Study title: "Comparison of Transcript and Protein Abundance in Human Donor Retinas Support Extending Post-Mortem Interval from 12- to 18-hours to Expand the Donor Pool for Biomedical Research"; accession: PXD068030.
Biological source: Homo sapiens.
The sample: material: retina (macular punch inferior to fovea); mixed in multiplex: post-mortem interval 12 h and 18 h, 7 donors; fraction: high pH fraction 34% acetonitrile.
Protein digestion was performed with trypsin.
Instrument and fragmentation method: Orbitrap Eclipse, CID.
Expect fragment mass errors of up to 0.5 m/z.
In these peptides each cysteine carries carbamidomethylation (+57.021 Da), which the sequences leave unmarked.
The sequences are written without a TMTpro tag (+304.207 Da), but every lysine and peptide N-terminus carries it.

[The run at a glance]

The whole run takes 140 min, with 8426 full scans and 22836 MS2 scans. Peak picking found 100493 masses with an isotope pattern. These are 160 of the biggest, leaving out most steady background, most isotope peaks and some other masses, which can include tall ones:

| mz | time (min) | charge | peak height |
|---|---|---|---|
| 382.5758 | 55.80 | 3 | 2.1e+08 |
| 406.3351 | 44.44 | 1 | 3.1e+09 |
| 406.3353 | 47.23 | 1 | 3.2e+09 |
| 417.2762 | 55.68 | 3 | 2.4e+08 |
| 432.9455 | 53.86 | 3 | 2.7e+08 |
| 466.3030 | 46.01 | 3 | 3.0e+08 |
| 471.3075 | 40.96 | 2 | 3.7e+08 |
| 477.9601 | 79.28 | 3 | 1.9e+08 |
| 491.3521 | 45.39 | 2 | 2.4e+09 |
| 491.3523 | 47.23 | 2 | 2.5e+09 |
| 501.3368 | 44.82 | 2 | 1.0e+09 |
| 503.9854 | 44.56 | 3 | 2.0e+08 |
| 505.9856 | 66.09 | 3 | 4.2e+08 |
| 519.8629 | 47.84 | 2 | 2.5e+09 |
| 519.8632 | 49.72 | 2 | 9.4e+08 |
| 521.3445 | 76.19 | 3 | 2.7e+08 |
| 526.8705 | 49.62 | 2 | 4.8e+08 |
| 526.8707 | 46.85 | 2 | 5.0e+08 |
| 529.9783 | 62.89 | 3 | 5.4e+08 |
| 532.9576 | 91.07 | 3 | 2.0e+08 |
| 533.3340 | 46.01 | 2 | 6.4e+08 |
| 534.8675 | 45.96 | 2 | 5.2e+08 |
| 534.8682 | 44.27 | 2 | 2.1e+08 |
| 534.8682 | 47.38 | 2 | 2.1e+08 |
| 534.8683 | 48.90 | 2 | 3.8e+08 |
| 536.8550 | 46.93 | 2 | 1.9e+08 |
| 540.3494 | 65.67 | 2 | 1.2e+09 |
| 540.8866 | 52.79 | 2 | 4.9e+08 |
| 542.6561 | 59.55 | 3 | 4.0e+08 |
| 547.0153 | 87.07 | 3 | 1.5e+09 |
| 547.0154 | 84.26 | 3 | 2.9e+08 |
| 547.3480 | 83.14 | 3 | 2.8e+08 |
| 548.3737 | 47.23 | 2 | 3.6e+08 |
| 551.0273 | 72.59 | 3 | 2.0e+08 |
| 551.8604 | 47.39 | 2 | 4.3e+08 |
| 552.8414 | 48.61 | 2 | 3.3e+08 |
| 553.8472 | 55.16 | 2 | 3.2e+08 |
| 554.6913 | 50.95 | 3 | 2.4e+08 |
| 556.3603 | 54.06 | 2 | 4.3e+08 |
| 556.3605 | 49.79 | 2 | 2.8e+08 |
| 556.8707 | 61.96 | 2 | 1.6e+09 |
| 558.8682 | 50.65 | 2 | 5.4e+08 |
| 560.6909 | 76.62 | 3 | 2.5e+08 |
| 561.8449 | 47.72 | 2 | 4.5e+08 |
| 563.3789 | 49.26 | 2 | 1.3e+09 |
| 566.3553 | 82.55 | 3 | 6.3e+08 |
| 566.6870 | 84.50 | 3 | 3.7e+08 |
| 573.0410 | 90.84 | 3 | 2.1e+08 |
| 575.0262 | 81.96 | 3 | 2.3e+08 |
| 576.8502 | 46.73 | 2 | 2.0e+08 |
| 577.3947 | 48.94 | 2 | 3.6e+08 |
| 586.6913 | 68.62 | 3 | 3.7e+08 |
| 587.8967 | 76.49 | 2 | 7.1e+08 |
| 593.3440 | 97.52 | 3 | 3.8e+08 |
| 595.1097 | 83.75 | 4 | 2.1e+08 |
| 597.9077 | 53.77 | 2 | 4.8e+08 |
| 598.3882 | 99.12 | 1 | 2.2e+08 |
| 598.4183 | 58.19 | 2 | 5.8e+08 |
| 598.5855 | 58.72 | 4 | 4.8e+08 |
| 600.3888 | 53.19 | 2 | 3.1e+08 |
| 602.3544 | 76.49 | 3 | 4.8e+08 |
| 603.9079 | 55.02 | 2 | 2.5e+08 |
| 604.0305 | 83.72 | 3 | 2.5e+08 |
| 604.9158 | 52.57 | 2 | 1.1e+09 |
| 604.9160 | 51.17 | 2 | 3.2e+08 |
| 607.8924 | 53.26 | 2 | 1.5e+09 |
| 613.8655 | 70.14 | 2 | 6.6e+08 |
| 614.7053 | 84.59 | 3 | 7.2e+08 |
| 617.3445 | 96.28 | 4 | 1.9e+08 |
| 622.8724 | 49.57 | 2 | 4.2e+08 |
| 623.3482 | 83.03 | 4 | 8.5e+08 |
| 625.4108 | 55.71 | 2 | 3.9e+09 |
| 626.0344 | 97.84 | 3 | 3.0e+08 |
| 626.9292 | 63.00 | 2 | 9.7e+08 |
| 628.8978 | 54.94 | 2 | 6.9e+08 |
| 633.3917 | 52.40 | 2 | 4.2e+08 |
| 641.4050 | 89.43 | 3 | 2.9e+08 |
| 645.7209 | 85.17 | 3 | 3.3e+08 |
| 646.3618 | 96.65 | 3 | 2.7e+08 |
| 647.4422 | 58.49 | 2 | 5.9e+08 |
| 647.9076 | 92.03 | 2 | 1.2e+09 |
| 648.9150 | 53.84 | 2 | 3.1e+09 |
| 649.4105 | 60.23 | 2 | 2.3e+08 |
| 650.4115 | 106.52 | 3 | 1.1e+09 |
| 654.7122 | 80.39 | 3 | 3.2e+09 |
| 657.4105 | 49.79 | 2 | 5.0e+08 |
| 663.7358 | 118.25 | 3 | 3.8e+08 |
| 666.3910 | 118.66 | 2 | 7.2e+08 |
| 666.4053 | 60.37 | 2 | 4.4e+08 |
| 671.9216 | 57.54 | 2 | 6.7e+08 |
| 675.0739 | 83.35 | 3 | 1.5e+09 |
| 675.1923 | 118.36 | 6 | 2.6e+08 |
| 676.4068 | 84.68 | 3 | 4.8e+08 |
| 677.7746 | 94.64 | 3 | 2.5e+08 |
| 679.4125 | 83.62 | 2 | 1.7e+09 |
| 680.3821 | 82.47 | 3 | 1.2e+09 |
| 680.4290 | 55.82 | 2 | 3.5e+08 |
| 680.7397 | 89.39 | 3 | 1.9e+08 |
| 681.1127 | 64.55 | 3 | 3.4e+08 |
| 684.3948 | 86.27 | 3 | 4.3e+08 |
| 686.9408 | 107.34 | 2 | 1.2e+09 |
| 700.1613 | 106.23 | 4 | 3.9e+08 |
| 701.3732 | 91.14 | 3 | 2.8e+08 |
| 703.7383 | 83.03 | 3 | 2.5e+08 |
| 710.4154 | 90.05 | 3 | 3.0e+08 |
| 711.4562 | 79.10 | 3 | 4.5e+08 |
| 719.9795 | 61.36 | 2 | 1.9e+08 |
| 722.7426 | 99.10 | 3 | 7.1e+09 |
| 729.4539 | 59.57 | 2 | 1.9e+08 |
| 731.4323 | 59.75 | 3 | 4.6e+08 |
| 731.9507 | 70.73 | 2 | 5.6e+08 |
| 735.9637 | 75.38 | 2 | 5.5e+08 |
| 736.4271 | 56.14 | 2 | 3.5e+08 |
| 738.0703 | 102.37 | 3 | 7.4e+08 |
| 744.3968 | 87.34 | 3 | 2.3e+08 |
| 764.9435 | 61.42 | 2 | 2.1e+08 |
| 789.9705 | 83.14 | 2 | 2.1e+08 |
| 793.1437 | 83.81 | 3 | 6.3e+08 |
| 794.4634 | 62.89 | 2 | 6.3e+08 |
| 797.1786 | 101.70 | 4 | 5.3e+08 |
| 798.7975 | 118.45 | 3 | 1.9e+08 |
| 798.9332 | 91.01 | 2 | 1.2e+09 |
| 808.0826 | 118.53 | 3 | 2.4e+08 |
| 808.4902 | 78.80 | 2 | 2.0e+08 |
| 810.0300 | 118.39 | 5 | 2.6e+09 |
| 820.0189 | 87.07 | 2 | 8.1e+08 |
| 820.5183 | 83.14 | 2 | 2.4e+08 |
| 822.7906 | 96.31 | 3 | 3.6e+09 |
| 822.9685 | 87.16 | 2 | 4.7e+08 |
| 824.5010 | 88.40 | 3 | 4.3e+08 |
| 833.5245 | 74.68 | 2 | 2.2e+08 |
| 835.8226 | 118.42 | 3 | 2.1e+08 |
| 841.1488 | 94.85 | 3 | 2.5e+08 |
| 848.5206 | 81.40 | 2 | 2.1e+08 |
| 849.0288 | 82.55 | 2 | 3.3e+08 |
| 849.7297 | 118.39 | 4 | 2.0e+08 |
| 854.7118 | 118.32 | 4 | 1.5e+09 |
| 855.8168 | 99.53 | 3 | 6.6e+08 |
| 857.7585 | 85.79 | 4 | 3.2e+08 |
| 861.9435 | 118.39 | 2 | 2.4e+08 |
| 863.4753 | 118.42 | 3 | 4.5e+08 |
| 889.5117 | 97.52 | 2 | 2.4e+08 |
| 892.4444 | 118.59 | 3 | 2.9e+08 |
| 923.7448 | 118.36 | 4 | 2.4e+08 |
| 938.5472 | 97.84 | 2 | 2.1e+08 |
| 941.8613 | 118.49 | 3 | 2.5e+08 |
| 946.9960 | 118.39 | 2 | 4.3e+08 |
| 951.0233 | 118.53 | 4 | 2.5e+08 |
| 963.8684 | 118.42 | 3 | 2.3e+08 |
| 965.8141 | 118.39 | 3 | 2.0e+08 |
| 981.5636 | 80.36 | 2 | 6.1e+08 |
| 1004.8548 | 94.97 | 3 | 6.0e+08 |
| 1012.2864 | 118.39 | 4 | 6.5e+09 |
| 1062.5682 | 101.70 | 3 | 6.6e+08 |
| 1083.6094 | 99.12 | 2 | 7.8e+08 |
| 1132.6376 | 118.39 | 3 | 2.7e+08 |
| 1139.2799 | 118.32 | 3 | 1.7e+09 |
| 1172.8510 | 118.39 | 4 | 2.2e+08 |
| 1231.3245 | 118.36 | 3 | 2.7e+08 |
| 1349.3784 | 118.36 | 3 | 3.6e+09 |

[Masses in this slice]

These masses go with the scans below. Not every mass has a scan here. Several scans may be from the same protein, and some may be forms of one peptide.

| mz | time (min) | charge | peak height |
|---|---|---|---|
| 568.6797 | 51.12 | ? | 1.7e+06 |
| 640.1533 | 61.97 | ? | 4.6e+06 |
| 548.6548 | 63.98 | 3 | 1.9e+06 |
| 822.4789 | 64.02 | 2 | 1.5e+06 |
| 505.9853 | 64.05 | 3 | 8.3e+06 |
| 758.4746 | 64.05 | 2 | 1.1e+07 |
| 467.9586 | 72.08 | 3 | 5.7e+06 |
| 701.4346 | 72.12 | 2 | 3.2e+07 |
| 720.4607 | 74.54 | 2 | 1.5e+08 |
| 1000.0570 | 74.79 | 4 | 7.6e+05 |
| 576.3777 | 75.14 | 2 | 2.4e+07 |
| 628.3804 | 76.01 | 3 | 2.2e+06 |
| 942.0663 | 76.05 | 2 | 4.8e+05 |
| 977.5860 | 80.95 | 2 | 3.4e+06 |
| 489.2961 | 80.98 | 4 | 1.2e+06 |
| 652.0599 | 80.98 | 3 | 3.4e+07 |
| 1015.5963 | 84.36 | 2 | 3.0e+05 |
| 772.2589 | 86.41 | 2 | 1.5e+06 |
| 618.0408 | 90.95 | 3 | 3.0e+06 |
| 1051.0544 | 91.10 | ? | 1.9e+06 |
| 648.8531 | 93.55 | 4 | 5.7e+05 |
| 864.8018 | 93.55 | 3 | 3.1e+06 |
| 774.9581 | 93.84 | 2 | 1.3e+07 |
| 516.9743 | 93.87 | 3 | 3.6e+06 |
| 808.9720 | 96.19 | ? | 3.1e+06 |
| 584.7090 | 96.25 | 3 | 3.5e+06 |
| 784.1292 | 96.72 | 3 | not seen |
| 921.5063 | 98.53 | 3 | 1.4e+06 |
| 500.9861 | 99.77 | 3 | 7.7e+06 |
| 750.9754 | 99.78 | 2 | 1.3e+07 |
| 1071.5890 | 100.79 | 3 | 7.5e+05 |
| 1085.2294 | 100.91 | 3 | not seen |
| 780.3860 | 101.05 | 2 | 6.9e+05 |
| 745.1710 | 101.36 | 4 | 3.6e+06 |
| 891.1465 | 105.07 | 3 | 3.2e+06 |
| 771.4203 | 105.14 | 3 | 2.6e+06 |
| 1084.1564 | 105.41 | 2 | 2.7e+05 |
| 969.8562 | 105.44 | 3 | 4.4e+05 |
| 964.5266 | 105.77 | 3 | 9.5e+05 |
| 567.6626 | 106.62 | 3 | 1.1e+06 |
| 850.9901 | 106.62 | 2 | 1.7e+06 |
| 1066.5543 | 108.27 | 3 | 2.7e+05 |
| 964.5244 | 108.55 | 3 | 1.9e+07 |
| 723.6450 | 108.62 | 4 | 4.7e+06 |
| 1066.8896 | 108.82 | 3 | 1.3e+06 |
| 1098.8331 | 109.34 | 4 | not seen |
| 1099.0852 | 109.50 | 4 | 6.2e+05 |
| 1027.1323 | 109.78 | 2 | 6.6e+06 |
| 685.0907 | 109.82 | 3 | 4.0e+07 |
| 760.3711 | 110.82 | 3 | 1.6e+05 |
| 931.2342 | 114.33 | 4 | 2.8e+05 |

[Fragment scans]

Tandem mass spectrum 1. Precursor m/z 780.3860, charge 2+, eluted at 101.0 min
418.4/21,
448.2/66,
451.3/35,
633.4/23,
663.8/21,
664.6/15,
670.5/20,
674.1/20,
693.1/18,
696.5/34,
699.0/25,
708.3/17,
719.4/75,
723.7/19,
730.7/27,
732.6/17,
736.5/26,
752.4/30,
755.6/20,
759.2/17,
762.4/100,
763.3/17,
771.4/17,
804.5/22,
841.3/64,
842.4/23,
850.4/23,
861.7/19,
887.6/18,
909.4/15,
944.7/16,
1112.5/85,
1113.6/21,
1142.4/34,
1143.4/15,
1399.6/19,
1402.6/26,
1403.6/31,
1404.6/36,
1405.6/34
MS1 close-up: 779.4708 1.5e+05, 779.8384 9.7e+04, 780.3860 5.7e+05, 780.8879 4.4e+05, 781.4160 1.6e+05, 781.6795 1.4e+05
Likeliest peptide: LWDMFDSWR
Confidence: 95%
Runners-up: none close
Labelled peaks: 1112.5: b6; 719.4: b3; 448.2: y3; 841.3: y6; 1142.4: y8; 842.4: y6 iso1; 850.4: b4; 1113.6: b6 iso1; 418.4: b1; 771.4: prec-H2O(2+); 1143.4: y8 iso1

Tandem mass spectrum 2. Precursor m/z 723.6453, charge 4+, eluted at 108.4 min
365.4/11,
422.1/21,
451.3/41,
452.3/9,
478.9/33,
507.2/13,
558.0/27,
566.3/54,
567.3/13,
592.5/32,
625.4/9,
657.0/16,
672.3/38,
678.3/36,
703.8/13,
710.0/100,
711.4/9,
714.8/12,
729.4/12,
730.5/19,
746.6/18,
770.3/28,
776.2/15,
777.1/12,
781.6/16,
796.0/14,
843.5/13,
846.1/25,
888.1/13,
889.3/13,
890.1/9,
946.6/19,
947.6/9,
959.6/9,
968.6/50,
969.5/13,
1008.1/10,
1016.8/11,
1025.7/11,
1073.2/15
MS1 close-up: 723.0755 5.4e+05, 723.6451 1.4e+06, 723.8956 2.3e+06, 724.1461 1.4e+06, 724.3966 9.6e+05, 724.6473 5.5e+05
Likeliest peptide: LLAQLLGTSEEDSMVGTLYDK
Confidence: 99%
Runners-up: none close
Labelled peaks: 566.3: y2; 968.6: y15(2+); 451.3: y1; 478.9: b6(2+); 846.1: y12(2+); 730.5: b4 or b11(2+); 946.6: b15(2+); 781.6: y11(2+); 657.0: b10-H2O(2+); 843.5: b5; 888.1: b14-H2O(2+); 567.3: y2 iso1; 729.4: y3; 365.4: y3(2+); 452.3: y1 iso1; 711.4: y3-H2O

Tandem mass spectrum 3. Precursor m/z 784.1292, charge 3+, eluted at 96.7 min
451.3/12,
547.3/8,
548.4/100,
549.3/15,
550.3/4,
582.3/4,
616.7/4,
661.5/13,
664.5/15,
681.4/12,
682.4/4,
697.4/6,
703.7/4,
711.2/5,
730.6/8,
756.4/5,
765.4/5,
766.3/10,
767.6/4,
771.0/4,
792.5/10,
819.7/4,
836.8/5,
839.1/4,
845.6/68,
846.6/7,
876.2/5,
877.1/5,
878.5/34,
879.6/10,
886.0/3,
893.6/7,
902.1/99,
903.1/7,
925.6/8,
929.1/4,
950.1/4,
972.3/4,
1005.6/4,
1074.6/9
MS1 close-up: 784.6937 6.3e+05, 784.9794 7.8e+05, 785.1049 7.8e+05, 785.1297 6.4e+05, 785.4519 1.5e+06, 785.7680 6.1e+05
Likeliest peptide: SMEILPVGTLNVMLPK
Confidence: 99%
Runners-up: none close
Labelled peaks: 548.4: y2; 902.1: b14(2+); 845.6: b13(2+); 878.5: b5; 664.5: b10-H2O(2+); 549.3: y2 iso1; 661.5: y3; 451.3: y1; 879.6: b5 iso1; 792.5: y4; 1074.6: b7; 730.6: b11(2+); 765.4: b4; 1005.6: y6; 771.0: b12-H2O(2+)

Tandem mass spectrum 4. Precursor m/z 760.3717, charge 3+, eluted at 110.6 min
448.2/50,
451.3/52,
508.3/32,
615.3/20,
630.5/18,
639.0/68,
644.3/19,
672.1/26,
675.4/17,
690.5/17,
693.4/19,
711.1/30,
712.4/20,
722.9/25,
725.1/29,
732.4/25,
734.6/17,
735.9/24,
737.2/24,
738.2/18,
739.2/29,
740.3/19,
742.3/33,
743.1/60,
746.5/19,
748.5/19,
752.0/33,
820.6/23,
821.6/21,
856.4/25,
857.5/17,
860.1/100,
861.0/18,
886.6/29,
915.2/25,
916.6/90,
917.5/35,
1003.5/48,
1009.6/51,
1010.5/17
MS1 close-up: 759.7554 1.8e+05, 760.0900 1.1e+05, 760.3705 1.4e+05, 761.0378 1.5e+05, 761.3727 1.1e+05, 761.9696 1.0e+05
Likeliest peptide: MYEQFPELMNMLWSR
Confidence: 60%
Runners-up: none close
Labelled peaks: 860.1: b11(2+); 916.6: b12(2+); 639.0: y10(2+); 1009.6: b13(2+); 448.2: y3; 1003.5: b5; 672.1: b8(2+); 856.4: b4; 737.2: b9(2+); 712.4: y11(2+); 615.3: b7(2+); 857.5: b4 iso1

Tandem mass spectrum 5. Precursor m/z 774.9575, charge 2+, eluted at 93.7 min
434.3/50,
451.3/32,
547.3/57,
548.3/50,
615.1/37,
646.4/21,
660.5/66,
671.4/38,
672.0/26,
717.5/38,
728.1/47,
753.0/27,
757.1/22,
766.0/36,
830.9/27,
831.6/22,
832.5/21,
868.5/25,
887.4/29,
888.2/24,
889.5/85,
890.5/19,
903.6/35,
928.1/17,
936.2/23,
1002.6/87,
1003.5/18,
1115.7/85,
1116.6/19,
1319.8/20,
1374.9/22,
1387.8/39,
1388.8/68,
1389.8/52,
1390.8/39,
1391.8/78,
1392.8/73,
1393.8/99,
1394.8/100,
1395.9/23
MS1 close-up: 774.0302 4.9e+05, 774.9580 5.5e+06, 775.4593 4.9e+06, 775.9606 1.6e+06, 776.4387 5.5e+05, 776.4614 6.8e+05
Likeliest peptide: ELLGWVSTLAR
Confidence: 99%
Runners-up: none close
Labelled peaks: 1002.6: y9; 889.5: y8; 1115.7: y10; 660.5: b3; 547.3: y5 or b2; 434.3: b1; 717.5: b4; 766.0: prec-H2O(2+); 903.6: b5; 1374.9: b10; 646.4: y6; 832.5: y7; 1116.6: y10 iso1; 890.5: y8 iso1; 1003.5: y9 iso1

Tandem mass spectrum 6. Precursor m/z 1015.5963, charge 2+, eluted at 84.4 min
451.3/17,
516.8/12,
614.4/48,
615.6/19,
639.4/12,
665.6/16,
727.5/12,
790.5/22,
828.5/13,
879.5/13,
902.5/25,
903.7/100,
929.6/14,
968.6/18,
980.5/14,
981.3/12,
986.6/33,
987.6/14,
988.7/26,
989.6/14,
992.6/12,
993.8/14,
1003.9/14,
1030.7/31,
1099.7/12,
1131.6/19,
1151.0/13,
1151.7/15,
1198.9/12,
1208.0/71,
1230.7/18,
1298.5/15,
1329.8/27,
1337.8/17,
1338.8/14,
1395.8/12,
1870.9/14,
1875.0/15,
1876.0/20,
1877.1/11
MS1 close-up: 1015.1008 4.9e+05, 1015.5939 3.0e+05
Likeliest peptide: FQIGELANTLTSK
Confidence: 90%
Runners-up: none close
Labelled peaks: 1337.8: y10; 451.3: y1; 665.6: a3; 1151.7: y8; 1338.8: y10 iso1; 879.5: b5; 639.4: y3; 992.6: b6

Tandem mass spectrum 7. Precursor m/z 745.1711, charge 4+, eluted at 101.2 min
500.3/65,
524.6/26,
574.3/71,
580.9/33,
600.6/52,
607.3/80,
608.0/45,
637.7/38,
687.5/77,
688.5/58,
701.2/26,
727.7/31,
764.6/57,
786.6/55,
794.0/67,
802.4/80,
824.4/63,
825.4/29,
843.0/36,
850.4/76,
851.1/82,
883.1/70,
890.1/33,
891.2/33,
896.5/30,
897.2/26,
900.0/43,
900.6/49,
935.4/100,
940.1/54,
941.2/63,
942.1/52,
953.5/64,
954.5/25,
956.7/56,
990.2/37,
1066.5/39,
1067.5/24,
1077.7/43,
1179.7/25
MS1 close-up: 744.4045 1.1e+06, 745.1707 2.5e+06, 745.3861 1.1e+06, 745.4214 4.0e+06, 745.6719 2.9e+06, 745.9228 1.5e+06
Likeliest peptide: KFDVN(deam)TSAVQVLIEHIGNLDR
Confidence: 95%
Runners-up: none close
Labelled peaks: 850.4: b10(2+); 574.3: y5; 883.1: y16(2+); 500.3: b3(2+); 953.5: y8; 824.4: y7; 956.7: b12(2+); 786.6: b9(2+); 900.0: b11(2+); 1077.7: b14(2+); 1066.5: y9; 990.2: y18(2+); 825.4: y7 iso1; 897.2: b19(3+); 701.2: b7(2+); 1179.7: y10; 954.5: y8 iso1; 1067.5: y9 iso1

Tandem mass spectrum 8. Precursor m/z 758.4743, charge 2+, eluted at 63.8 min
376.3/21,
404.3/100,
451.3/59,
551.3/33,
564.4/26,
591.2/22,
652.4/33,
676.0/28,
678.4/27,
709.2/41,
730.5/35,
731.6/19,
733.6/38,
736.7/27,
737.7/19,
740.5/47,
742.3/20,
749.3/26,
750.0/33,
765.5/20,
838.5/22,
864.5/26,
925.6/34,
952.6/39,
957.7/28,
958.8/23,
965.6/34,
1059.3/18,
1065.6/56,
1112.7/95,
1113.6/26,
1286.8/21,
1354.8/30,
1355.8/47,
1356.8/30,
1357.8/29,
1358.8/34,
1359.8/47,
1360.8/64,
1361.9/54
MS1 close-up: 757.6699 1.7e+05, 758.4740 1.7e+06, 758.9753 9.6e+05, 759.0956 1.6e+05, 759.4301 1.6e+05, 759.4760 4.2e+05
Likeliest peptide: VFTVSNIK
Confidence: 99%
Runners-up: none close
Labelled peaks: 404.3: b1; 1112.7: y7; 451.3: y1; 1065.6: b7; 952.6: b6; 965.6: y6; 551.3: b2; 652.4: b3; 678.4: y3; 749.3: prec-H2O(2+); 864.5: y5; 1113.6: y7 iso1; 564.4: y2; 838.5: b5; 376.3: a1; 765.5: y4

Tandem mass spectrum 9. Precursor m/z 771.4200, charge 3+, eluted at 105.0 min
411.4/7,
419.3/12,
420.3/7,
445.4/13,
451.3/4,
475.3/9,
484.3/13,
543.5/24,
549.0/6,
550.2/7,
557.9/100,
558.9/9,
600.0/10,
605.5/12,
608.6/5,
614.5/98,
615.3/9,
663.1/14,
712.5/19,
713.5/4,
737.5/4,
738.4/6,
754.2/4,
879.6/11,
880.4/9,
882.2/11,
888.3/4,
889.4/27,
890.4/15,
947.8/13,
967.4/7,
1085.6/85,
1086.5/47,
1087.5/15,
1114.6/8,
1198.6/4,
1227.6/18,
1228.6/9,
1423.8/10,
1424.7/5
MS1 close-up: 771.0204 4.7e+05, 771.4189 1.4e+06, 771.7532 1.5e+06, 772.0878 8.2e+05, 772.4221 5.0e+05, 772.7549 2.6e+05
Likeliest peptide: AFGSATQFLPVPELMPFR
Confidence: 99%
Runners-up: none close
Labelled peaks: 557.9: b8(2+); 614.5: b9(2+); 1085.6: y9; 1086.5: y9 iso1; 889.4: y7; 543.5: y9(2+); 712.5: b11(2+); 1227.6: b9; 890.4: y7 iso1; 663.1: b10(2+); 484.3: b7(2+); 445.4: y7(2+); 947.8: b15(2+); 605.5: b9-H2O(2+); 419.3: y3; 882.2: b14(2+); 600.0: y10(2+); 1423.8: b11; 1228.6: b9 iso1; 1114.6: b8; 550.2: y4; 967.4: b7; 738.4: b5; 1424.7: b11 iso1; 1198.6: y10; 737.5: y12(2+)

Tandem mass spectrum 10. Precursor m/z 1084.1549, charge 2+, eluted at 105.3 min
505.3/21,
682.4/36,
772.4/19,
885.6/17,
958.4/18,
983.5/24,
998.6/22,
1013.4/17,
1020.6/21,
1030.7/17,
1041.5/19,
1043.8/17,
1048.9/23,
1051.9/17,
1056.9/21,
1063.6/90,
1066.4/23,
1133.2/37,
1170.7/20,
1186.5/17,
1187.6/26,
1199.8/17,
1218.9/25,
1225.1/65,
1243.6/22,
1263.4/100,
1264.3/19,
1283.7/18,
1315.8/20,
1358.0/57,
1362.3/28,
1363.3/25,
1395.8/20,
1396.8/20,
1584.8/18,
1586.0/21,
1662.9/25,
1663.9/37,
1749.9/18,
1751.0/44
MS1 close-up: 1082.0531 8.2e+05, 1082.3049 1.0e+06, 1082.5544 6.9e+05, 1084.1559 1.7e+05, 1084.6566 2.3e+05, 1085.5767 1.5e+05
Likeliest peptide: LSPAVLLSGLTEVPIPTR
Confidence: 80%
Runners-up: none close
Labelled peaks: 1663.9: b14-H2O; 682.4: y6; 1662.9: y16; 998.6: b7; 505.3: b2; 1396.8: y13 iso1; 1395.8: y13; 772.4: b5; 1749.9: y17; 885.6: b6

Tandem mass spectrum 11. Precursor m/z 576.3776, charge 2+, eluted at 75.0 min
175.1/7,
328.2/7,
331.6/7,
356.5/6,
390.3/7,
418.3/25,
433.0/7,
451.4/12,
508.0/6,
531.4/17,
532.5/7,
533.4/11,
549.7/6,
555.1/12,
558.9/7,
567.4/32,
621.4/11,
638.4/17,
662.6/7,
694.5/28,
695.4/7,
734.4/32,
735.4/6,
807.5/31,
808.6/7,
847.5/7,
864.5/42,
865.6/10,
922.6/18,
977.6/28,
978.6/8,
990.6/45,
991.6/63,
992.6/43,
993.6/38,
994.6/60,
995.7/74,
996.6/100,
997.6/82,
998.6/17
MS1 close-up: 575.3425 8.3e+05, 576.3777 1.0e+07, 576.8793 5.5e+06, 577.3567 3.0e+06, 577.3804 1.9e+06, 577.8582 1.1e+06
Likeliest peptide: LLYLGIR
Confidence: 99%
Runners-up: none close
Labelled peaks: 864.5: b5; 734.4: y6; 567.4: prec-H2O(2+); 807.5: b4; 694.5: b3; 977.6: b6; 418.3: b1; 531.4: b2; 621.4: y5; 865.6: b5 iso1; 978.6: b6 iso1; 175.1: y1; 847.5: b5-NH3; 532.5: b2 iso1; 808.6: b4 iso1; 328.2: y3-NH3; 390.3: a1; 695.4: b3 iso1; 735.4: y6 iso1

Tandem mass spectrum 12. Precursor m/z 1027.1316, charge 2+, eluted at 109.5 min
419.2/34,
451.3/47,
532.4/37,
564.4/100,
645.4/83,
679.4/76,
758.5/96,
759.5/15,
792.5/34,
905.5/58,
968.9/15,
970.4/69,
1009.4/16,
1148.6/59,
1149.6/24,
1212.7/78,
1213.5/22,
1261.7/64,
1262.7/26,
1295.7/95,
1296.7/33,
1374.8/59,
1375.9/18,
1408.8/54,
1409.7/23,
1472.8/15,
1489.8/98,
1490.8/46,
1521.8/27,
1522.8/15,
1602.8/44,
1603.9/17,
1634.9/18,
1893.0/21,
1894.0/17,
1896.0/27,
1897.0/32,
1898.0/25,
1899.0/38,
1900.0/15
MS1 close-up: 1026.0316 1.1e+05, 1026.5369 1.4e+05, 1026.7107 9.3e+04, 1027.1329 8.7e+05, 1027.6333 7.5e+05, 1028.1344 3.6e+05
Likeliest peptide: NLLIFENLIDLK
Confidence: 99%
Runners-up: none close
Labelled peaks: 564.4: y2; 1489.8: b10; 758.5: b4; 1295.7: y8; 645.4: b3; 679.4: y3; 1261.7: b8; 1374.8: b9; 1148.6: y7; 905.5: y5 or b5; 1408.8: y9; 451.3: y1; 1490.8: b10 iso1; 1602.8: b11; 532.4: b2; 419.2: b1; 792.5: y4; 1296.7: y8 iso1; 1521.8: y10; 1262.7: b8 iso1; 1149.6: y7 iso1; 1409.7: y9 iso1; 1634.9: y11; 1375.9: b9 iso1; 1603.9: b11 iso1; 759.5: b4 iso1; 1522.8: y10 iso1; 1472.8: b10-NH3

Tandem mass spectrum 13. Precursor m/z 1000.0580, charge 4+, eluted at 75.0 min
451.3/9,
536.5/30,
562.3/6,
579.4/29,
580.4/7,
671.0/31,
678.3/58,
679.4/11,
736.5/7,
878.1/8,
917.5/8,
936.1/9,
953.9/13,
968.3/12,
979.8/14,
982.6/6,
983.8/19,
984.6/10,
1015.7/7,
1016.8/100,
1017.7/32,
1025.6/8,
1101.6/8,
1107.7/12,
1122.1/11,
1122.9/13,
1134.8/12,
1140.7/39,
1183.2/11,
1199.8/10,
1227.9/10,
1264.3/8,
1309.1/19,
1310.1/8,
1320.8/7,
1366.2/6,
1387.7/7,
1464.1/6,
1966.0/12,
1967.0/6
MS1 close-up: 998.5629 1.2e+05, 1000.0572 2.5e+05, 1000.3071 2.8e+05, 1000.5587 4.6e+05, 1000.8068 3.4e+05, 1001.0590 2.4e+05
Likeliest peptide: SQPLQNVSTVLQKPNPLYNQNTDMVQK
Confidence: 90%
Runners-up: none close
Labelled peaks: 1016.8: b13(2+); 678.3: y3; 1140.7: b8-H2O; 536.5: b7(2+); 579.4: y2; 983.8: y14(2+); 1309.1: b18(2+); 1966.0: y14; 679.4: y3 iso1; 1122.1: b15(2+); 1199.8: y15(2+); 451.3: y1; 878.1: y12(2+); 1025.6: y6; 580.4: y2 iso1; 736.5: b11(2+); 562.3: y2-NH3; 1967.0: y14 iso1; 1366.2: b19(2+); 1464.1: y20(2+)

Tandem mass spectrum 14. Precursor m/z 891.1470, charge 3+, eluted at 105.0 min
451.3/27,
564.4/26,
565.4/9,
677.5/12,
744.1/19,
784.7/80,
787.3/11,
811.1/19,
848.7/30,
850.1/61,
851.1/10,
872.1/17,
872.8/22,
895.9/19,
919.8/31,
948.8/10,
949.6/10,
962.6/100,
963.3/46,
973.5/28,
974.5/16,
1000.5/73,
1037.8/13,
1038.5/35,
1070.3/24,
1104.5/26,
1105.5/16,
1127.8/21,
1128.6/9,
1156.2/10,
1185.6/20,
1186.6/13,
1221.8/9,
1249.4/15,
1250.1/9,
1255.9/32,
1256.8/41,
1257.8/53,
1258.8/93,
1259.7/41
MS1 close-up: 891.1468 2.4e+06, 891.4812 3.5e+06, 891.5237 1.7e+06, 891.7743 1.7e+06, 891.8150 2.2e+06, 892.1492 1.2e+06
Likeliest peptide: LFTCYDLLRPDVVLETAWR
Confidence: 99%
Runners-up: none close
Labelled peaks: 784.7: y13(2+); 850.1: b11(2+); 973.5: y8; 1104.5: b6; 1070.3: b15(2+); 1127.8: y18(2+); 1185.6: y10; 744.1: b9(2+); 974.5: y8 iso1; 1105.5: b6 iso1; 1249.4: b18(2+); 1186.6: y10 iso1; 1156.2: b17(2+)

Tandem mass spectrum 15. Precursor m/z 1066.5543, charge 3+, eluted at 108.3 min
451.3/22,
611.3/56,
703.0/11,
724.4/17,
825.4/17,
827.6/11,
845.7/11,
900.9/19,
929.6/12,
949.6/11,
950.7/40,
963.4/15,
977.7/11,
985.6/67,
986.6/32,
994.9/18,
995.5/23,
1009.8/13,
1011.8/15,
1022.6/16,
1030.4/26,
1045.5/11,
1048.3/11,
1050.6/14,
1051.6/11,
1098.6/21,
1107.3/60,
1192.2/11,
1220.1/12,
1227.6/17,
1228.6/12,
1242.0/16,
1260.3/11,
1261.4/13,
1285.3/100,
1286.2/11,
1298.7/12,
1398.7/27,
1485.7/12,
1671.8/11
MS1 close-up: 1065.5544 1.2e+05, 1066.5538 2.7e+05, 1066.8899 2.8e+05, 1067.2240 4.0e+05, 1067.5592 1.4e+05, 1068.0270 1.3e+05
Likeliest peptide: FVELGLSNYASWEVAEICTLCK
Confidence: 99%
Runners-up: none close
Labelled peaks: 1285.3: b20-H2O(2+); 985.6: y5; 1107.3: b17(2+); 611.3: y2; 950.7: b14(2+); 986.6: y5 iso1; 1398.7: b10; 451.3: y1; 1098.6: y6; 900.9: b13(2+) or y12(2+); 1227.6: y7; 825.4: y4; 724.4: y3; 1022.6: a7; 963.4: b6; 1050.6: b7; 1298.7: y8; 1228.6: y7 iso1; 1485.7: b11; 1671.8: b12; 827.6: b12-H2O(2+); 1051.6: b7 iso1

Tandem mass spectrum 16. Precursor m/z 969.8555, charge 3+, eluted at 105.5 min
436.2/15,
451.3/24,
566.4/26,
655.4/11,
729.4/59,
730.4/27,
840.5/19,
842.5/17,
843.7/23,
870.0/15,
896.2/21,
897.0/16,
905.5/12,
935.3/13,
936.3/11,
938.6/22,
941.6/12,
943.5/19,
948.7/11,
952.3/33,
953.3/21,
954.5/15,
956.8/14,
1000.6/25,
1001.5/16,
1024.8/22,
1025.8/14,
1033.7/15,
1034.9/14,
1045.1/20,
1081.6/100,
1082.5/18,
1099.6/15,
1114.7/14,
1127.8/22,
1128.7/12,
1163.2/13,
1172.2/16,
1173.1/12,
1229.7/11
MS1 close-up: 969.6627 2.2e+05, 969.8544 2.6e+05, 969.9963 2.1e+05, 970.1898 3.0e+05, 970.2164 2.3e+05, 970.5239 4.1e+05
Compared with scan 2, this peptide measures about 15.99 Da heavier. Recurring here: that scan's y1, y2 and y3.
Likeliest peptide: LLAQLLGTSEEDSM(ox)VGTLYDK
Confidence: 99%
Runners-up: none close
Labelled peaks: 729.4: y3; 566.4: y2; 1000.6: y6; 451.3: y1; 938.6: b6-H2O; 943.5: y5; 842.5: y4; 1001.5: y6 iso1; 1033.7: b17(2+); 1099.6: y7; 1114.7: b8; 956.8: b6

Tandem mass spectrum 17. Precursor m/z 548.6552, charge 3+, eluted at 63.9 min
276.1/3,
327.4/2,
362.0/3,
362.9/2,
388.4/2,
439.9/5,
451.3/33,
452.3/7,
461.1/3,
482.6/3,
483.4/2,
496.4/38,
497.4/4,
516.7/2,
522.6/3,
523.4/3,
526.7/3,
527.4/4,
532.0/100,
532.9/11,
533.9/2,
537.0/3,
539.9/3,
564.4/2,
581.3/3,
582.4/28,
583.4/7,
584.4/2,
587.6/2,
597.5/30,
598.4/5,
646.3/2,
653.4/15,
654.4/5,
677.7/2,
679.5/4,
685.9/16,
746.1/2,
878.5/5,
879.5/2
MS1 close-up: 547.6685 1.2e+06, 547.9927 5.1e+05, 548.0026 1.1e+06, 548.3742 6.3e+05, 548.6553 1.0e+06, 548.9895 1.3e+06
Likeliest peptide: ITGNMGLAMK
Confidence: 90%
Runners-up: none close
Labelled peaks: 532.0: b8(2+); 496.4: b7(2+); 451.3: y1; 597.5: b9(2+); 582.4: y2; 653.4: y3; 583.4: y2 iso1; 452.3: y1 iso1; 439.9: b6(2+); 878.5: b6; 654.4: y3 iso1; 879.5: b6 iso1

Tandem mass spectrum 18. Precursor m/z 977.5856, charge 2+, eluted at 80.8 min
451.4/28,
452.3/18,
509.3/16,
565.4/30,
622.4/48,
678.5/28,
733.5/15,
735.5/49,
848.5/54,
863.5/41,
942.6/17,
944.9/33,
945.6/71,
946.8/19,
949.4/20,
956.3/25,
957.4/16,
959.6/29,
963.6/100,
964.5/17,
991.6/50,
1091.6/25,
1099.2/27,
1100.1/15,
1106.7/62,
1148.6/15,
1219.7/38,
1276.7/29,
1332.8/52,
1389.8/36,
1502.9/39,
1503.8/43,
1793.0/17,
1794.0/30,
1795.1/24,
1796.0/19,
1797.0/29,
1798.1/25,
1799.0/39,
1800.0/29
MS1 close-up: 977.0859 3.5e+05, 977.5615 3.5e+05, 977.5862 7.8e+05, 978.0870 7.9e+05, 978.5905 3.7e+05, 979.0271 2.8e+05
Likeliest peptide: FGILLDQGQLNK
Confidence: 99%
Runners-up: none close
Labelled peaks: 963.6: b6; 945.6: b6-H2O; 1106.7: y7; 848.5: b5; 1332.8: y9; 991.6: y6; 735.5: b4; 622.4: b3; 1503.8: b11; 863.5: y5; 1502.9: y11; 1219.7: y8; 1389.8: b10; 565.4: y2; 1276.7: b9; 678.5: y3; 451.4: y1; 1091.6: b7; 452.3: b1; 964.5: b6 iso1; 509.3: b2; 1148.6: b8

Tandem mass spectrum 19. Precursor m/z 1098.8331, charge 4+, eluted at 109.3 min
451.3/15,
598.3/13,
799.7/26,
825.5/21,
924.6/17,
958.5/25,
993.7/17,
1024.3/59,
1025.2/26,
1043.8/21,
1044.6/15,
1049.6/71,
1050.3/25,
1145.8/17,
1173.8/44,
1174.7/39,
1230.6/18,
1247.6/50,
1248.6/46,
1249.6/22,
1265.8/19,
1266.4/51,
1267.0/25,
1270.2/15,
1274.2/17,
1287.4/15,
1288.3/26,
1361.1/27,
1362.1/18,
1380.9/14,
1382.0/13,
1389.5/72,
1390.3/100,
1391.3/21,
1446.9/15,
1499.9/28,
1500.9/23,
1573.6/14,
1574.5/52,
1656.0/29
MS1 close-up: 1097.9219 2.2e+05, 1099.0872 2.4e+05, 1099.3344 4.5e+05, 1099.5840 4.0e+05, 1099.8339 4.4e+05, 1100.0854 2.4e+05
Likeliest peptide: VLVQTLCEPASIGFNIGDVQVMAHLPDVCVNLM(ox)K
Confidence: 90%
Runners-up: none close
Labelled peaks: 1389.5: y22(2+); 1049.6: y26(3+); 1024.3: b16(2+); 1247.6: b8; 1248.6: b8 iso1; 1173.8: y18(2+); 1656.0: b13-NH3; 1361.1: y21(2+); 958.5: b6; 825.5: y4; 1230.6: b8-NH3 or y19(2+); 924.6: y5; 1287.4: y20(2+); 451.3: y1; 1573.6: y26(2+); 598.3: y2

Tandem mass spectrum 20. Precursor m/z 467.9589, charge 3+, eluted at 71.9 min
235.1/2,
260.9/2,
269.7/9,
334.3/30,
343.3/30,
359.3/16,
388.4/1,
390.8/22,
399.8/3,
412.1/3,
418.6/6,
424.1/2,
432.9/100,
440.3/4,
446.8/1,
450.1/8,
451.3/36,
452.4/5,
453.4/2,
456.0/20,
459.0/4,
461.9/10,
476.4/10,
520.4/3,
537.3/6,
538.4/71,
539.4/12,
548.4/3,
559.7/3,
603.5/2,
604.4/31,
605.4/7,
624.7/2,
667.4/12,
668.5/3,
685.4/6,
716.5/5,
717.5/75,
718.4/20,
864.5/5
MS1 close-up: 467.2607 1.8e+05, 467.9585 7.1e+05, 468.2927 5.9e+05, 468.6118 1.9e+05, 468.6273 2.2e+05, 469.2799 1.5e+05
Likeliest peptide: IGELFSK
Confidence: 99%
Runners-up: none close
Labelled peaks: 432.9: b5(2+); 717.5: b4; 538.4: y2; 451.3: y1; 604.4: b3; 343.3: y3(2+); 390.8: y4-H2O(2+); 718.4: b4 iso1; 359.3: b4(2+); 539.4: y2 iso1; 667.4: y3-H2O; 461.9: prec-H2O(3+); 476.4: b6(2+); 269.7: y2(2+); 605.4: b3 iso1; 685.4: y3; 864.5: b5; 452.4: y1 iso1; 399.8: y4(2+); 520.4: y2-H2O

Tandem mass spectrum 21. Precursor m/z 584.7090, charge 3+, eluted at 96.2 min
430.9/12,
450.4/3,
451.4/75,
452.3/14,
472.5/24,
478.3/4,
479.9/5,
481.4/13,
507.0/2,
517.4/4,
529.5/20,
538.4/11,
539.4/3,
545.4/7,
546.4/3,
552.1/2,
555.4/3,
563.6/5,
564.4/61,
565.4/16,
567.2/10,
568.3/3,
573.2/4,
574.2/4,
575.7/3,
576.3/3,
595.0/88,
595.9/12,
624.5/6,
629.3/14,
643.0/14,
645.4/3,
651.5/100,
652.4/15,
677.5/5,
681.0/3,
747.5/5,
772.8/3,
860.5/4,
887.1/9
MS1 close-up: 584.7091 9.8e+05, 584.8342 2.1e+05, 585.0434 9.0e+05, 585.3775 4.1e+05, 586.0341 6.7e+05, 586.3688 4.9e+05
Likeliest peptide: LVTELTNLIK
Confidence: 99%
Runners-up: none close
Labelled peaks: 651.5: b9(2+); 595.0: b8(2+); 451.4: y1; 564.4: y2; 472.5: b6-H2O(2+); 529.5: b7-H2O(2+); 565.4: y2 iso1; 452.3: y1 iso1; 481.4: b6(2+); 430.9: b5(2+); 538.4: b7(2+); 747.5: b4; 677.5: y3; 860.5: b5; 517.4: b2

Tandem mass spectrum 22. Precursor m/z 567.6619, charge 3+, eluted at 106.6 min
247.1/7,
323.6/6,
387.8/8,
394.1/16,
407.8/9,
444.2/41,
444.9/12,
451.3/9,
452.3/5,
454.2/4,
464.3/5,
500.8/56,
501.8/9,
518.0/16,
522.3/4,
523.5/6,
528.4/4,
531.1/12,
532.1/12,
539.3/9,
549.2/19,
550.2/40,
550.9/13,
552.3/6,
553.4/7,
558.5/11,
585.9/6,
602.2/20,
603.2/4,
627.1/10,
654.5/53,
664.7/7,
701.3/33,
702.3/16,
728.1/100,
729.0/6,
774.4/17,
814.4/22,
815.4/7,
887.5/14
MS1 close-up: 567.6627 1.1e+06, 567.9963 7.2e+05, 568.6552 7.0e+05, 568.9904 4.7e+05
Likeliest peptide: VLEQLIVAHFPM
Confidence: 99%
Runners-up: none close
Labelled peaks: 728.1: b10(2+); 500.8: b6(2+); 654.5: b9(2+); 444.2: b5(2+); 550.2: b7(2+); 701.3: y6; 814.4: y7; 602.2: y5; 774.4: b4; 394.1: y3; 702.3: y6 iso1; 887.5: b5; 531.1: y4; 407.8: y7(2+); 387.8: b4(2+); 815.4: y7 iso1; 247.1: y2; 585.9: b8(2+); 464.3: y8(2+); 603.2: y5 iso1; 528.4: y9(2+)

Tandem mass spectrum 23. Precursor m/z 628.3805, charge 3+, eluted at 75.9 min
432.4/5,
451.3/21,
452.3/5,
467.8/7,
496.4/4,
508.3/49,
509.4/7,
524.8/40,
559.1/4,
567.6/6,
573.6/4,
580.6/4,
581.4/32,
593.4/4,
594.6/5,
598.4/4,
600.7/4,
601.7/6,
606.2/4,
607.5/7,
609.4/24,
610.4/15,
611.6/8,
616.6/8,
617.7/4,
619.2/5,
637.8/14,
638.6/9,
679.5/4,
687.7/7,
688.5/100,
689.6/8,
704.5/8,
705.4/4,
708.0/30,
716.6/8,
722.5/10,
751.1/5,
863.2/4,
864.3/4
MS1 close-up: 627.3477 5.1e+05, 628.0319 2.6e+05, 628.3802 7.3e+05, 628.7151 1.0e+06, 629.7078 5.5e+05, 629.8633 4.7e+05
Likeliest peptide: AYNPLAGGLLTGK
Confidence: 99%
Runners-up: none close
Labelled peaks: 688.5: b11(2+); 508.3: y2; 524.8: b8(2+); 581.4: b9(2+); 708.0: b12-H2O(2+); 609.4: y3; 451.3: y1; 637.8: b10(2+); 722.5: y4; 704.5: y4-H2O; 509.4: y2 iso1; 452.3: y1 iso1

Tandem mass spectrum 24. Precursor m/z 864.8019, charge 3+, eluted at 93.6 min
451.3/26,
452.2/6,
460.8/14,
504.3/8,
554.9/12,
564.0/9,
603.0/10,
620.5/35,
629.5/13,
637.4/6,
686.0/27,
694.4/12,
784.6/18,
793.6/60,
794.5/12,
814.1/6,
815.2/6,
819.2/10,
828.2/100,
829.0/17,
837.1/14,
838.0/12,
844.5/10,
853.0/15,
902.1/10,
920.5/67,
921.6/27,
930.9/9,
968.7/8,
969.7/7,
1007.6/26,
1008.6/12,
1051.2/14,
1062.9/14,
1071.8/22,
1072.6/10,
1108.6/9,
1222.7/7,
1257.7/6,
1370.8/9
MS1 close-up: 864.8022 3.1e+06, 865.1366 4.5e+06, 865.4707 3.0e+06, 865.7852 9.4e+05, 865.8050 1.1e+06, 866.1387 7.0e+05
Likeliest peptide: IM(ox)EFTTTLLNTSPEGWK
Confidence: 99%
Runners-up: none close
Labelled peaks: 828.2: b12-H2O(2+); 920.5: y5; 793.6: b11(2+); 620.5: b8-H2O(2+); 921.6: y5 iso1; 686.0: b9(2+); 451.3: y1; 1007.6: y6; 1071.8: b16(2+); 784.6: b11-H2O(2+); 460.8: y5(2+); 837.1: b12(2+); 629.5: b8(2+); 1008.6: y6 iso1; 694.4: y3; 554.9: y7(2+); 603.0: y8-H2O(2+); 1108.6: y7; 1370.8: b9; 504.3: y6(2+); 1222.7: y8; 1257.7: b8; 637.4: y2; 452.2: y1 iso1

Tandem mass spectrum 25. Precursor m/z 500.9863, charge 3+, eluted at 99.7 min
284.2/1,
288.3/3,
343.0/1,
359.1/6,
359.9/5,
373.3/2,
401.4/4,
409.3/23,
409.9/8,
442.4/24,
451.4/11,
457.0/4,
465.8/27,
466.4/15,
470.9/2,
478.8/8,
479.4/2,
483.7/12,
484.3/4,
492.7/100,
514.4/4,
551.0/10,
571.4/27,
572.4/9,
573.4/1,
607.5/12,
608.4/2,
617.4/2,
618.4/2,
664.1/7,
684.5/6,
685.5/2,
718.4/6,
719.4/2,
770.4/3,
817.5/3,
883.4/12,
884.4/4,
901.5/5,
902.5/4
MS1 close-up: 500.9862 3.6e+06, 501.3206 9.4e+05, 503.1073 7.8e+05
Likeliest peptide: AAAAEVLGLILR
Confidence: 99%
Runners-up: none close
Labelled peaks: 492.7: y9(2+); 571.4: y5; 465.8: b7(2+); 409.3: b6(2+); 607.5: b10(2+); 551.0: b9(2+); 572.4: y5 iso1; 664.1: b11(2+); 684.5: y6; 718.4: b5; 401.4: y3; 514.4: y4; 288.3: y2; 817.5: b6; 685.5: y6 iso1; 719.4: b5 iso1

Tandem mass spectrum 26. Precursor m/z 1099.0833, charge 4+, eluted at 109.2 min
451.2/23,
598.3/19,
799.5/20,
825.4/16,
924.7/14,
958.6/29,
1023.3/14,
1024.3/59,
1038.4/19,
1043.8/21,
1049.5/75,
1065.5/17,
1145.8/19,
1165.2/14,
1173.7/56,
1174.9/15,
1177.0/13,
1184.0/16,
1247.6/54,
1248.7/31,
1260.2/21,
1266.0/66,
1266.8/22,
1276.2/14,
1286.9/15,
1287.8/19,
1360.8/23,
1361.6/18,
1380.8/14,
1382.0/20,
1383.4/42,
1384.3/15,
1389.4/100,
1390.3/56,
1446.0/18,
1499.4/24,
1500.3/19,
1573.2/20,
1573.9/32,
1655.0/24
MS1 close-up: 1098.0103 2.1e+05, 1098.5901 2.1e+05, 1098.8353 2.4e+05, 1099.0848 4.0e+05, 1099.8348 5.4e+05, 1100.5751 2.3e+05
Likeliest peptide: VLVQTLCEPASIGFNIGDVQVMAHLPDVCVNLM(ox)K selected as M+1
Confidence: 90%
Runners-up: none close
Labelled peaks: 1389.4: y22(2+); 1049.5: y26(3+); 1024.3: b16(2+); 1173.7: y18(2+); 1247.6: b8; 1248.7: b8 iso1; 958.6: b6; 1499.4: b25(2+); 1655.0: b28(2+); 1360.8: y21(2+); 451.2: y1; 1573.2: y26(2+); 1038.4: y15(2+); 598.3: y2; 1446.0: y23(2+); 825.4: y4; 924.7: y5 or y13(2+)

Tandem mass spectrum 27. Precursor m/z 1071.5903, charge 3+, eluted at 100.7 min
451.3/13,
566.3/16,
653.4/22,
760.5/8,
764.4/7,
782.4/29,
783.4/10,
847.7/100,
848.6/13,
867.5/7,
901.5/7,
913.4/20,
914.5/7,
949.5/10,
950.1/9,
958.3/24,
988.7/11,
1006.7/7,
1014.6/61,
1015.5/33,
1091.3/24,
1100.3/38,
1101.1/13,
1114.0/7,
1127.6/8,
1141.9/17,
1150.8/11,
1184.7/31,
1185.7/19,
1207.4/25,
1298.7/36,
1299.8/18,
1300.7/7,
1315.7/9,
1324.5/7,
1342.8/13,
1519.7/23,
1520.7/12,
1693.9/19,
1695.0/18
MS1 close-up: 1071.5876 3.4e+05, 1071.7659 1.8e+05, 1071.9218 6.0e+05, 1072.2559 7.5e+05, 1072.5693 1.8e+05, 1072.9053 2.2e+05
Likeliest peptide: LQLQNLGINPANIGFSTLTMESDK
Confidence: 99%
Runners-up: none close
Labelled peaks: 847.7: b13(2+); 1014.6: b6 or y6; 1100.3: b18(2+) or y18(2+); 1298.7: b9; 1184.7: b8; 782.4: y4; 1207.4: b20-H2O(2+); 958.3: y15(2+); 1091.3: b18-H2O(2+) or y18-H2O(2+); 1519.7: y11; 653.4: y3; 913.4: y5; 1693.9: b13; 1185.7: b8 iso1; 1299.8: b9 iso1; 1695.0: b13 iso1; 1141.9: b19-H2O(2+); 566.3: y2; 451.3: y1; 1520.7: y11 iso1; 1150.8: b19(2+); 783.4: y4 iso1; 1315.7: y9; 1127.6: y7; 760.5: y11(2+); 901.5: b5; 764.4: y4-H2O; 1324.5: b22(2+); 914.5: y5 iso1

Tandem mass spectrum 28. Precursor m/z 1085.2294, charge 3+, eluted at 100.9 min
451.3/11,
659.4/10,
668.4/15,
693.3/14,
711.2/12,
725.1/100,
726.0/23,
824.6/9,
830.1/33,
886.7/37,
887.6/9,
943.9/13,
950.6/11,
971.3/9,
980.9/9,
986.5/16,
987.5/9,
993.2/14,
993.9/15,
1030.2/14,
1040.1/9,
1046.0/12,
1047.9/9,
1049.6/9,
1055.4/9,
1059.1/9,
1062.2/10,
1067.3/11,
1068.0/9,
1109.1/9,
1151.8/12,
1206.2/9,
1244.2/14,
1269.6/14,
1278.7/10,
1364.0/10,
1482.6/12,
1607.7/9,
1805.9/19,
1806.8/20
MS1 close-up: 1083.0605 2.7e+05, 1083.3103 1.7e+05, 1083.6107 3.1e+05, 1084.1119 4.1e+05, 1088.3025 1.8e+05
Likeliest peptide: AIYHSLGMTGIPIINVNNNCATGSTALF
Confidence: 90%
Runners-up: none close
Labelled peaks: 725.1: b11(2+); 886.7: b14(2+); 830.1: b13(2+); 1806.8: y17 iso1; 1805.9: y17; 668.4: b10(2+); 1244.2: b20(2+); 1269.6: y12; 993.2: b16(2+); 943.9: b15(2+); 1482.6: y14; 451.3: y4; 1278.7: b9

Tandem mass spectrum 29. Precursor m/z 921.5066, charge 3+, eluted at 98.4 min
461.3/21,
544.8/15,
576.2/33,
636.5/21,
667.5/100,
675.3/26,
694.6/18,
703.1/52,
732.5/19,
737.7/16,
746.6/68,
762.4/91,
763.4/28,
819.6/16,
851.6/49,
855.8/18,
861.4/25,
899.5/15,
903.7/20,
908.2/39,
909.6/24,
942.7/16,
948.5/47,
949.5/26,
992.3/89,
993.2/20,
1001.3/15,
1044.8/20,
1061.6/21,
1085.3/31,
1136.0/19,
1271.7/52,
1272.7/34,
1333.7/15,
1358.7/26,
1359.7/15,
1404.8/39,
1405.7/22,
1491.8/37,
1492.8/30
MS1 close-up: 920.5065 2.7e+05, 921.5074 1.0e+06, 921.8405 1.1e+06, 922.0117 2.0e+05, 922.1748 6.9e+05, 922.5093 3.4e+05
Likeliest peptide: LNVTSTWNLASPLLSVSVDGTQR
Confidence: 99%
Runners-up: none close
Labelled peaks: 667.5: b9(2+); 762.4: y7; 992.3: b16-H2O(2+); 746.6: b11(2+); 1271.7: y12; 703.1: b10(2+); 851.6: b13(2+); 948.5: y9; 1404.8: b10; 908.2: b14(2+); 1491.8: b11; 1272.7: y12 iso1; 576.2: y5; 1085.3: b18-H2O(2+); 1492.8: b11 iso1; 763.4: y7 iso1; 675.3: y6; 949.5: y9 iso1; 1358.7: y13; 861.4: y8; 1405.7: b10 iso1; 461.3: y4; 1061.6: y10; 636.5: y12(2+); 1044.8: b17(2+); 732.5: b4; 737.7: b11-H2O(2+); 819.6: b5; 942.7: b15-H2O(2+); 1001.3: b16(2+); 1333.7: b9; 899.5: b14-H2O(2+) or b14-NH3(2+); 1359.7: y13 iso1

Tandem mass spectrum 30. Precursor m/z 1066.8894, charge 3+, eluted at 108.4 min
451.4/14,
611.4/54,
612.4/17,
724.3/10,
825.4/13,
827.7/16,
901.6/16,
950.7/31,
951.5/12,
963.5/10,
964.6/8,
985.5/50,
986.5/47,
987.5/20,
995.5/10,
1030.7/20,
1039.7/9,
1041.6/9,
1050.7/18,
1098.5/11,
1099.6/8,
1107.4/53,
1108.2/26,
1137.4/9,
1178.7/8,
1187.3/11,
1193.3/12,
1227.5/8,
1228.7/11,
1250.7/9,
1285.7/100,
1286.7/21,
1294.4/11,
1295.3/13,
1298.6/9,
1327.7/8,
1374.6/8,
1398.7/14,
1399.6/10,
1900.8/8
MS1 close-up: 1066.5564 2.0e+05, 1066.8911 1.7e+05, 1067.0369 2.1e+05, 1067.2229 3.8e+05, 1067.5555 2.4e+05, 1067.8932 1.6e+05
Likeliest peptide: FVELGLSNYASWEVAEICTLCK selected as M+1
Confidence: 80%
Runners-up: none close
Labelled peaks: 611.4: y2; 1107.4: b17(2+); 985.5: y5; 950.7: b14(2+); 1050.7: b16(2+) or b7; 612.4: y2 iso1; 827.7: b12-H2O(2+); 451.4: y1; 1398.7: b10; 825.4: y4; 1294.4: b20(2+); 1187.3: b18(2+); 1228.7: b19-H2O(2+); 1098.5: y6; 1399.6: b10 iso1; 724.3: y3; 963.5: b6; 1298.6: y8; 1250.7: y19-H2O(2+); 1041.6: b16-H2O(2+); 1374.6: b21(2+); 1227.5: y7; 1099.6: y6 iso1; 1327.7: b9

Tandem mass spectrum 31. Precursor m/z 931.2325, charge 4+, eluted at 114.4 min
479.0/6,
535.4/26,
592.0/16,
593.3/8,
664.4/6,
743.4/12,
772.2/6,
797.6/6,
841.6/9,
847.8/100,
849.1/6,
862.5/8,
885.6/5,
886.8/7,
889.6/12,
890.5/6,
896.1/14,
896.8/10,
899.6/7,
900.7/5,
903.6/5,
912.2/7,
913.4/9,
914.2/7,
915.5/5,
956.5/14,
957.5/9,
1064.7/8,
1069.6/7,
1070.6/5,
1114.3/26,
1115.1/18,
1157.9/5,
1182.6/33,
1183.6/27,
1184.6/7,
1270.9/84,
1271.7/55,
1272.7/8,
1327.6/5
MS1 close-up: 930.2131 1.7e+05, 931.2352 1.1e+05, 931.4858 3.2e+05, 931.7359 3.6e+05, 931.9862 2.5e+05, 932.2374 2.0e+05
Likeliest peptide: VFLYELLPESPFFLECNSFTSPDPHK
Confidence: 90%
Runners-up: none close
Labelled peaks: 847.8: y19(3+); 1270.9: y19(2+); 1182.6: b7; 1183.6: b7 iso1; 535.4: b6(2+); 1114.3: y16(2+); 592.0: b7(2+); 956.5: b5; 743.4: y16(3+); 841.6: y19-H2O(3+); 957.5: b5 iso1; 1069.6: b6; 772.2: y17(3+); 664.4: b3; 1157.9: y17(2+); 1070.6: b6 iso1

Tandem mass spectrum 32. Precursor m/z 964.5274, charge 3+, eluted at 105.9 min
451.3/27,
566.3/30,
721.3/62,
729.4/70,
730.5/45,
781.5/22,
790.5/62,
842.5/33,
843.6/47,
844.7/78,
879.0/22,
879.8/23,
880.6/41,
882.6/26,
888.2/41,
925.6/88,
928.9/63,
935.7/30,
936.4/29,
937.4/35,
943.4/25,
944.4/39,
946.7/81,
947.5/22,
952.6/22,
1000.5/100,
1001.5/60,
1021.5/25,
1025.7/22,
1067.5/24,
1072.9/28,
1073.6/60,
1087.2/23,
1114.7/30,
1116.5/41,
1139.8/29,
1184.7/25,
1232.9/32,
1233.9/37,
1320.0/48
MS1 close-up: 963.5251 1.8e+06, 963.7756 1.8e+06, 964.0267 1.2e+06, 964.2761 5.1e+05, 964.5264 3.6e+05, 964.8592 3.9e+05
The same neutral mass as scan 2, in a different charge state, but 2 min earlier. Shared peaks include scan 2's b5, b15(2+), y1, y2, y3 and y11(2+).
Likeliest peptide: LLAQLLGTSEEDSMVGTLYDK
Confidence: 99%
Runners-up: none close
Labelled peaks: 1000.5: y6; 946.7: b15(2+); 729.4: y3; 1001.5: y6 iso1; 843.6: b5; 842.5: y4; 1114.7: b8; 566.3: y2; 451.3: y1; 1184.7: b9-NH3; 781.5: y11(2+); 1025.7: b17(2+)

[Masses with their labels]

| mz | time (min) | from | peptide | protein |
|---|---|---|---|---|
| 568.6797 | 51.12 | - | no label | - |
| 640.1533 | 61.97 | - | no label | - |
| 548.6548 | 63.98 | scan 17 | ITGNMGLAMK | SCP2 |
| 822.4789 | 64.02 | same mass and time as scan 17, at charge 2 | ITGNMGLAMK | SCP2 |
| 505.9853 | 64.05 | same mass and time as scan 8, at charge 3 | VFTVSNIK | SV2B |
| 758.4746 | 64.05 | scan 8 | VFTVSNIK | SV2B |
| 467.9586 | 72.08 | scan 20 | IGELFSK | PRKDC |
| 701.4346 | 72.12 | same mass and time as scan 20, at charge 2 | IGELFSK | PRKDC |
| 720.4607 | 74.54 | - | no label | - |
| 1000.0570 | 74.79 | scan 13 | SQPLQNVSTVLQKPNPLYNQNTDMVQK | CLINT1 |
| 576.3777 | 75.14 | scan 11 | LLYLGIR | OPA3 |
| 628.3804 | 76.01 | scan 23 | AYNPLAGGLLTGK | AKR7A2 (or a close relative) |
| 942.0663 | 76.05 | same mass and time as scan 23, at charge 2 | AYNPLAGGLLTGK | AKR7A2 (or a close relative) |
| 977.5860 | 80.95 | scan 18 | FGILLDQGQLNK | CLTC (or a close relative) |
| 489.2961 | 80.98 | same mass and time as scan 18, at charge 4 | FGILLDQGQLNK | CLTC (or a close relative) |
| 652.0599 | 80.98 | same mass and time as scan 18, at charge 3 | FGILLDQGQLNK | CLTC (or a close relative) |
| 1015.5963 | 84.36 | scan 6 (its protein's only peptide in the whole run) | FQIGELANTLTSK | FNBP4 (rests on one peptide) |
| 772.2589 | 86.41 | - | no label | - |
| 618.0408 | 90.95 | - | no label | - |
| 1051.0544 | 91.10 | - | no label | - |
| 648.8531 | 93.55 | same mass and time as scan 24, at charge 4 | IM(ox)EFTTTLLNTSPEGWK | PRKDC |
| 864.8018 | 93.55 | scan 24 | IM(ox)EFTTTLLNTSPEGWK | PRKDC |
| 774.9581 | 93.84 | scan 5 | ELLGWVSTLAR | MACF1 |
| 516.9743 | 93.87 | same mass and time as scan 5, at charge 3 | ELLGWVSTLAR | MACF1 |
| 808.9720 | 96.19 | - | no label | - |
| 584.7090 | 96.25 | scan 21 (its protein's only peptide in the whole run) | LVTELTNLIK | SMC5 (rests on one peptide) |
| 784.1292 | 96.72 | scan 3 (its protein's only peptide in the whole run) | SMEILPVGTLNVMLPK | OSBPL6 (rests on one peptide) |
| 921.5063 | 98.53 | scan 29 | LNVTSTWNLASPLLSVSVDGTQR | PCCA |
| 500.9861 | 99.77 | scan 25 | AAAAEVLGLILR | PRKDC |
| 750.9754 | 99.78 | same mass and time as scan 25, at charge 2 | AAAAEVLGLILR | PRKDC |
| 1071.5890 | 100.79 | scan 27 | LQLQNLGINPANIGFSTLTMESDK | CLTC |
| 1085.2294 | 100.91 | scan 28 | AIYHSLGMTGIPIINVNNNCATGSTALF | SCP2 |
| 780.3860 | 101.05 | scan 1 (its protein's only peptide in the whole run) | LWDMFDSWR | PWP2 (rests on one peptide) |
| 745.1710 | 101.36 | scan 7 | KFDVN(deam)TSAVQVLIEHIGNLDR | CLTC |
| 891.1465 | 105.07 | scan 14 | LFTCYDLLRPDVVLETAWR | CLTC |
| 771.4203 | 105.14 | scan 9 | AFGSATQFLPVPELMPFR | PRKDC |
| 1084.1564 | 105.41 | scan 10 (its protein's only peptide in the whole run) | LSPAVLLSGLTEVPIPTR (uncertain) | SLC4A8, if the peptide is right (rests on one peptide) |
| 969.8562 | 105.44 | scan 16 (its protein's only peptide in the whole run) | LLAQLLGTSEEDSM(ox)VGTLYDK | MYG1 (rests on one peptide) |
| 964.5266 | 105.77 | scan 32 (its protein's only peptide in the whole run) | LLAQLLGTSEEDSMVGTLYDK | MYG1 (rests on one peptide) |
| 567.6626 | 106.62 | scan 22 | VLEQLIVAHFPM | PRKDC |
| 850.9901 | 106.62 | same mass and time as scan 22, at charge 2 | VLEQLIVAHFPM | PRKDC |
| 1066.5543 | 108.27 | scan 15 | FVELGLSNYASWEVAEICTLCK | AKR7A2 |
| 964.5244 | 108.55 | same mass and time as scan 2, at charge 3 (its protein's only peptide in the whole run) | LLAQLLGTSEEDSMVGTLYDK | MYG1 (rests on one peptide) |
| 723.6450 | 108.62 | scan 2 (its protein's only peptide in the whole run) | LLAQLLGTSEEDSMVGTLYDK | MYG1 (rests on one peptide) |
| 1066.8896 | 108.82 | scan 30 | FVELGLSNYASWEVAEICTLCK selected as M+1 (uncertain) | AKR7A2, if the peptide is right |
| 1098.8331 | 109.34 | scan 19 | VLVQTLCEPASIGFNIGDVQVMAHLPDVCVNLM(ox)K | PRKDC |
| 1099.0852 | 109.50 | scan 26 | VLVQTLCEPASIGFNIGDVQVMAHLPDVCVNLM(ox)K selected as M+1 | PRKDC |
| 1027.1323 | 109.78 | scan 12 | NLLIFENLIDLK | PRKDC |
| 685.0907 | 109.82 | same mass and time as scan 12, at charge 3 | NLLIFENLIDLK | PRKDC |
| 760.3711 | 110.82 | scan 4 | MYEQFPELMNMLWSR (uncertain) | CLINT1 (or a close relative), if the peptide is right |
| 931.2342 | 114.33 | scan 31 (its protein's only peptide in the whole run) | VFLYELLPESPFFLECNSFTSPDPHK | CORO7 (rests on one peptide) |

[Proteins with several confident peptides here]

- Scans 7, 14, 18 and 27: 4 peptides of Clathrin heavy chain 1 (CLTC, Q00610). These scans cover residues 13-36, 418-429, 1074-1094 and 1570-1588 of its 1675 residues. 1 of the peptides could also come from a close relative.
- Scans 9, 12, 19, 20, 22, 24, 25 and 26: 7 peptides of DNA-dependent protein kinase catalytic subunit (PRKDC, P78527). These scans cover residues 149-155, 1341-1357, 1371-1404, 1713-1724, 1974-1985, 2317-2328 and 3945-3962 of its 4128 residues.
- Scans 15 and 23: 2 peptides of Aflatoxin B1 aldehyde reductase member 2 (AKR7A2, O43488). These scans cover residues 165-186 and 224-236 of its 359 residues. 1 of the peptides could also come from a close relative. Scan 30 may belong here too.
- Scans 17 and 28: 2 peptides of Sterol carrier protein 2 (SCP2, P22307). These scans cover residues 75-102 and 525-534 of its 547 residues.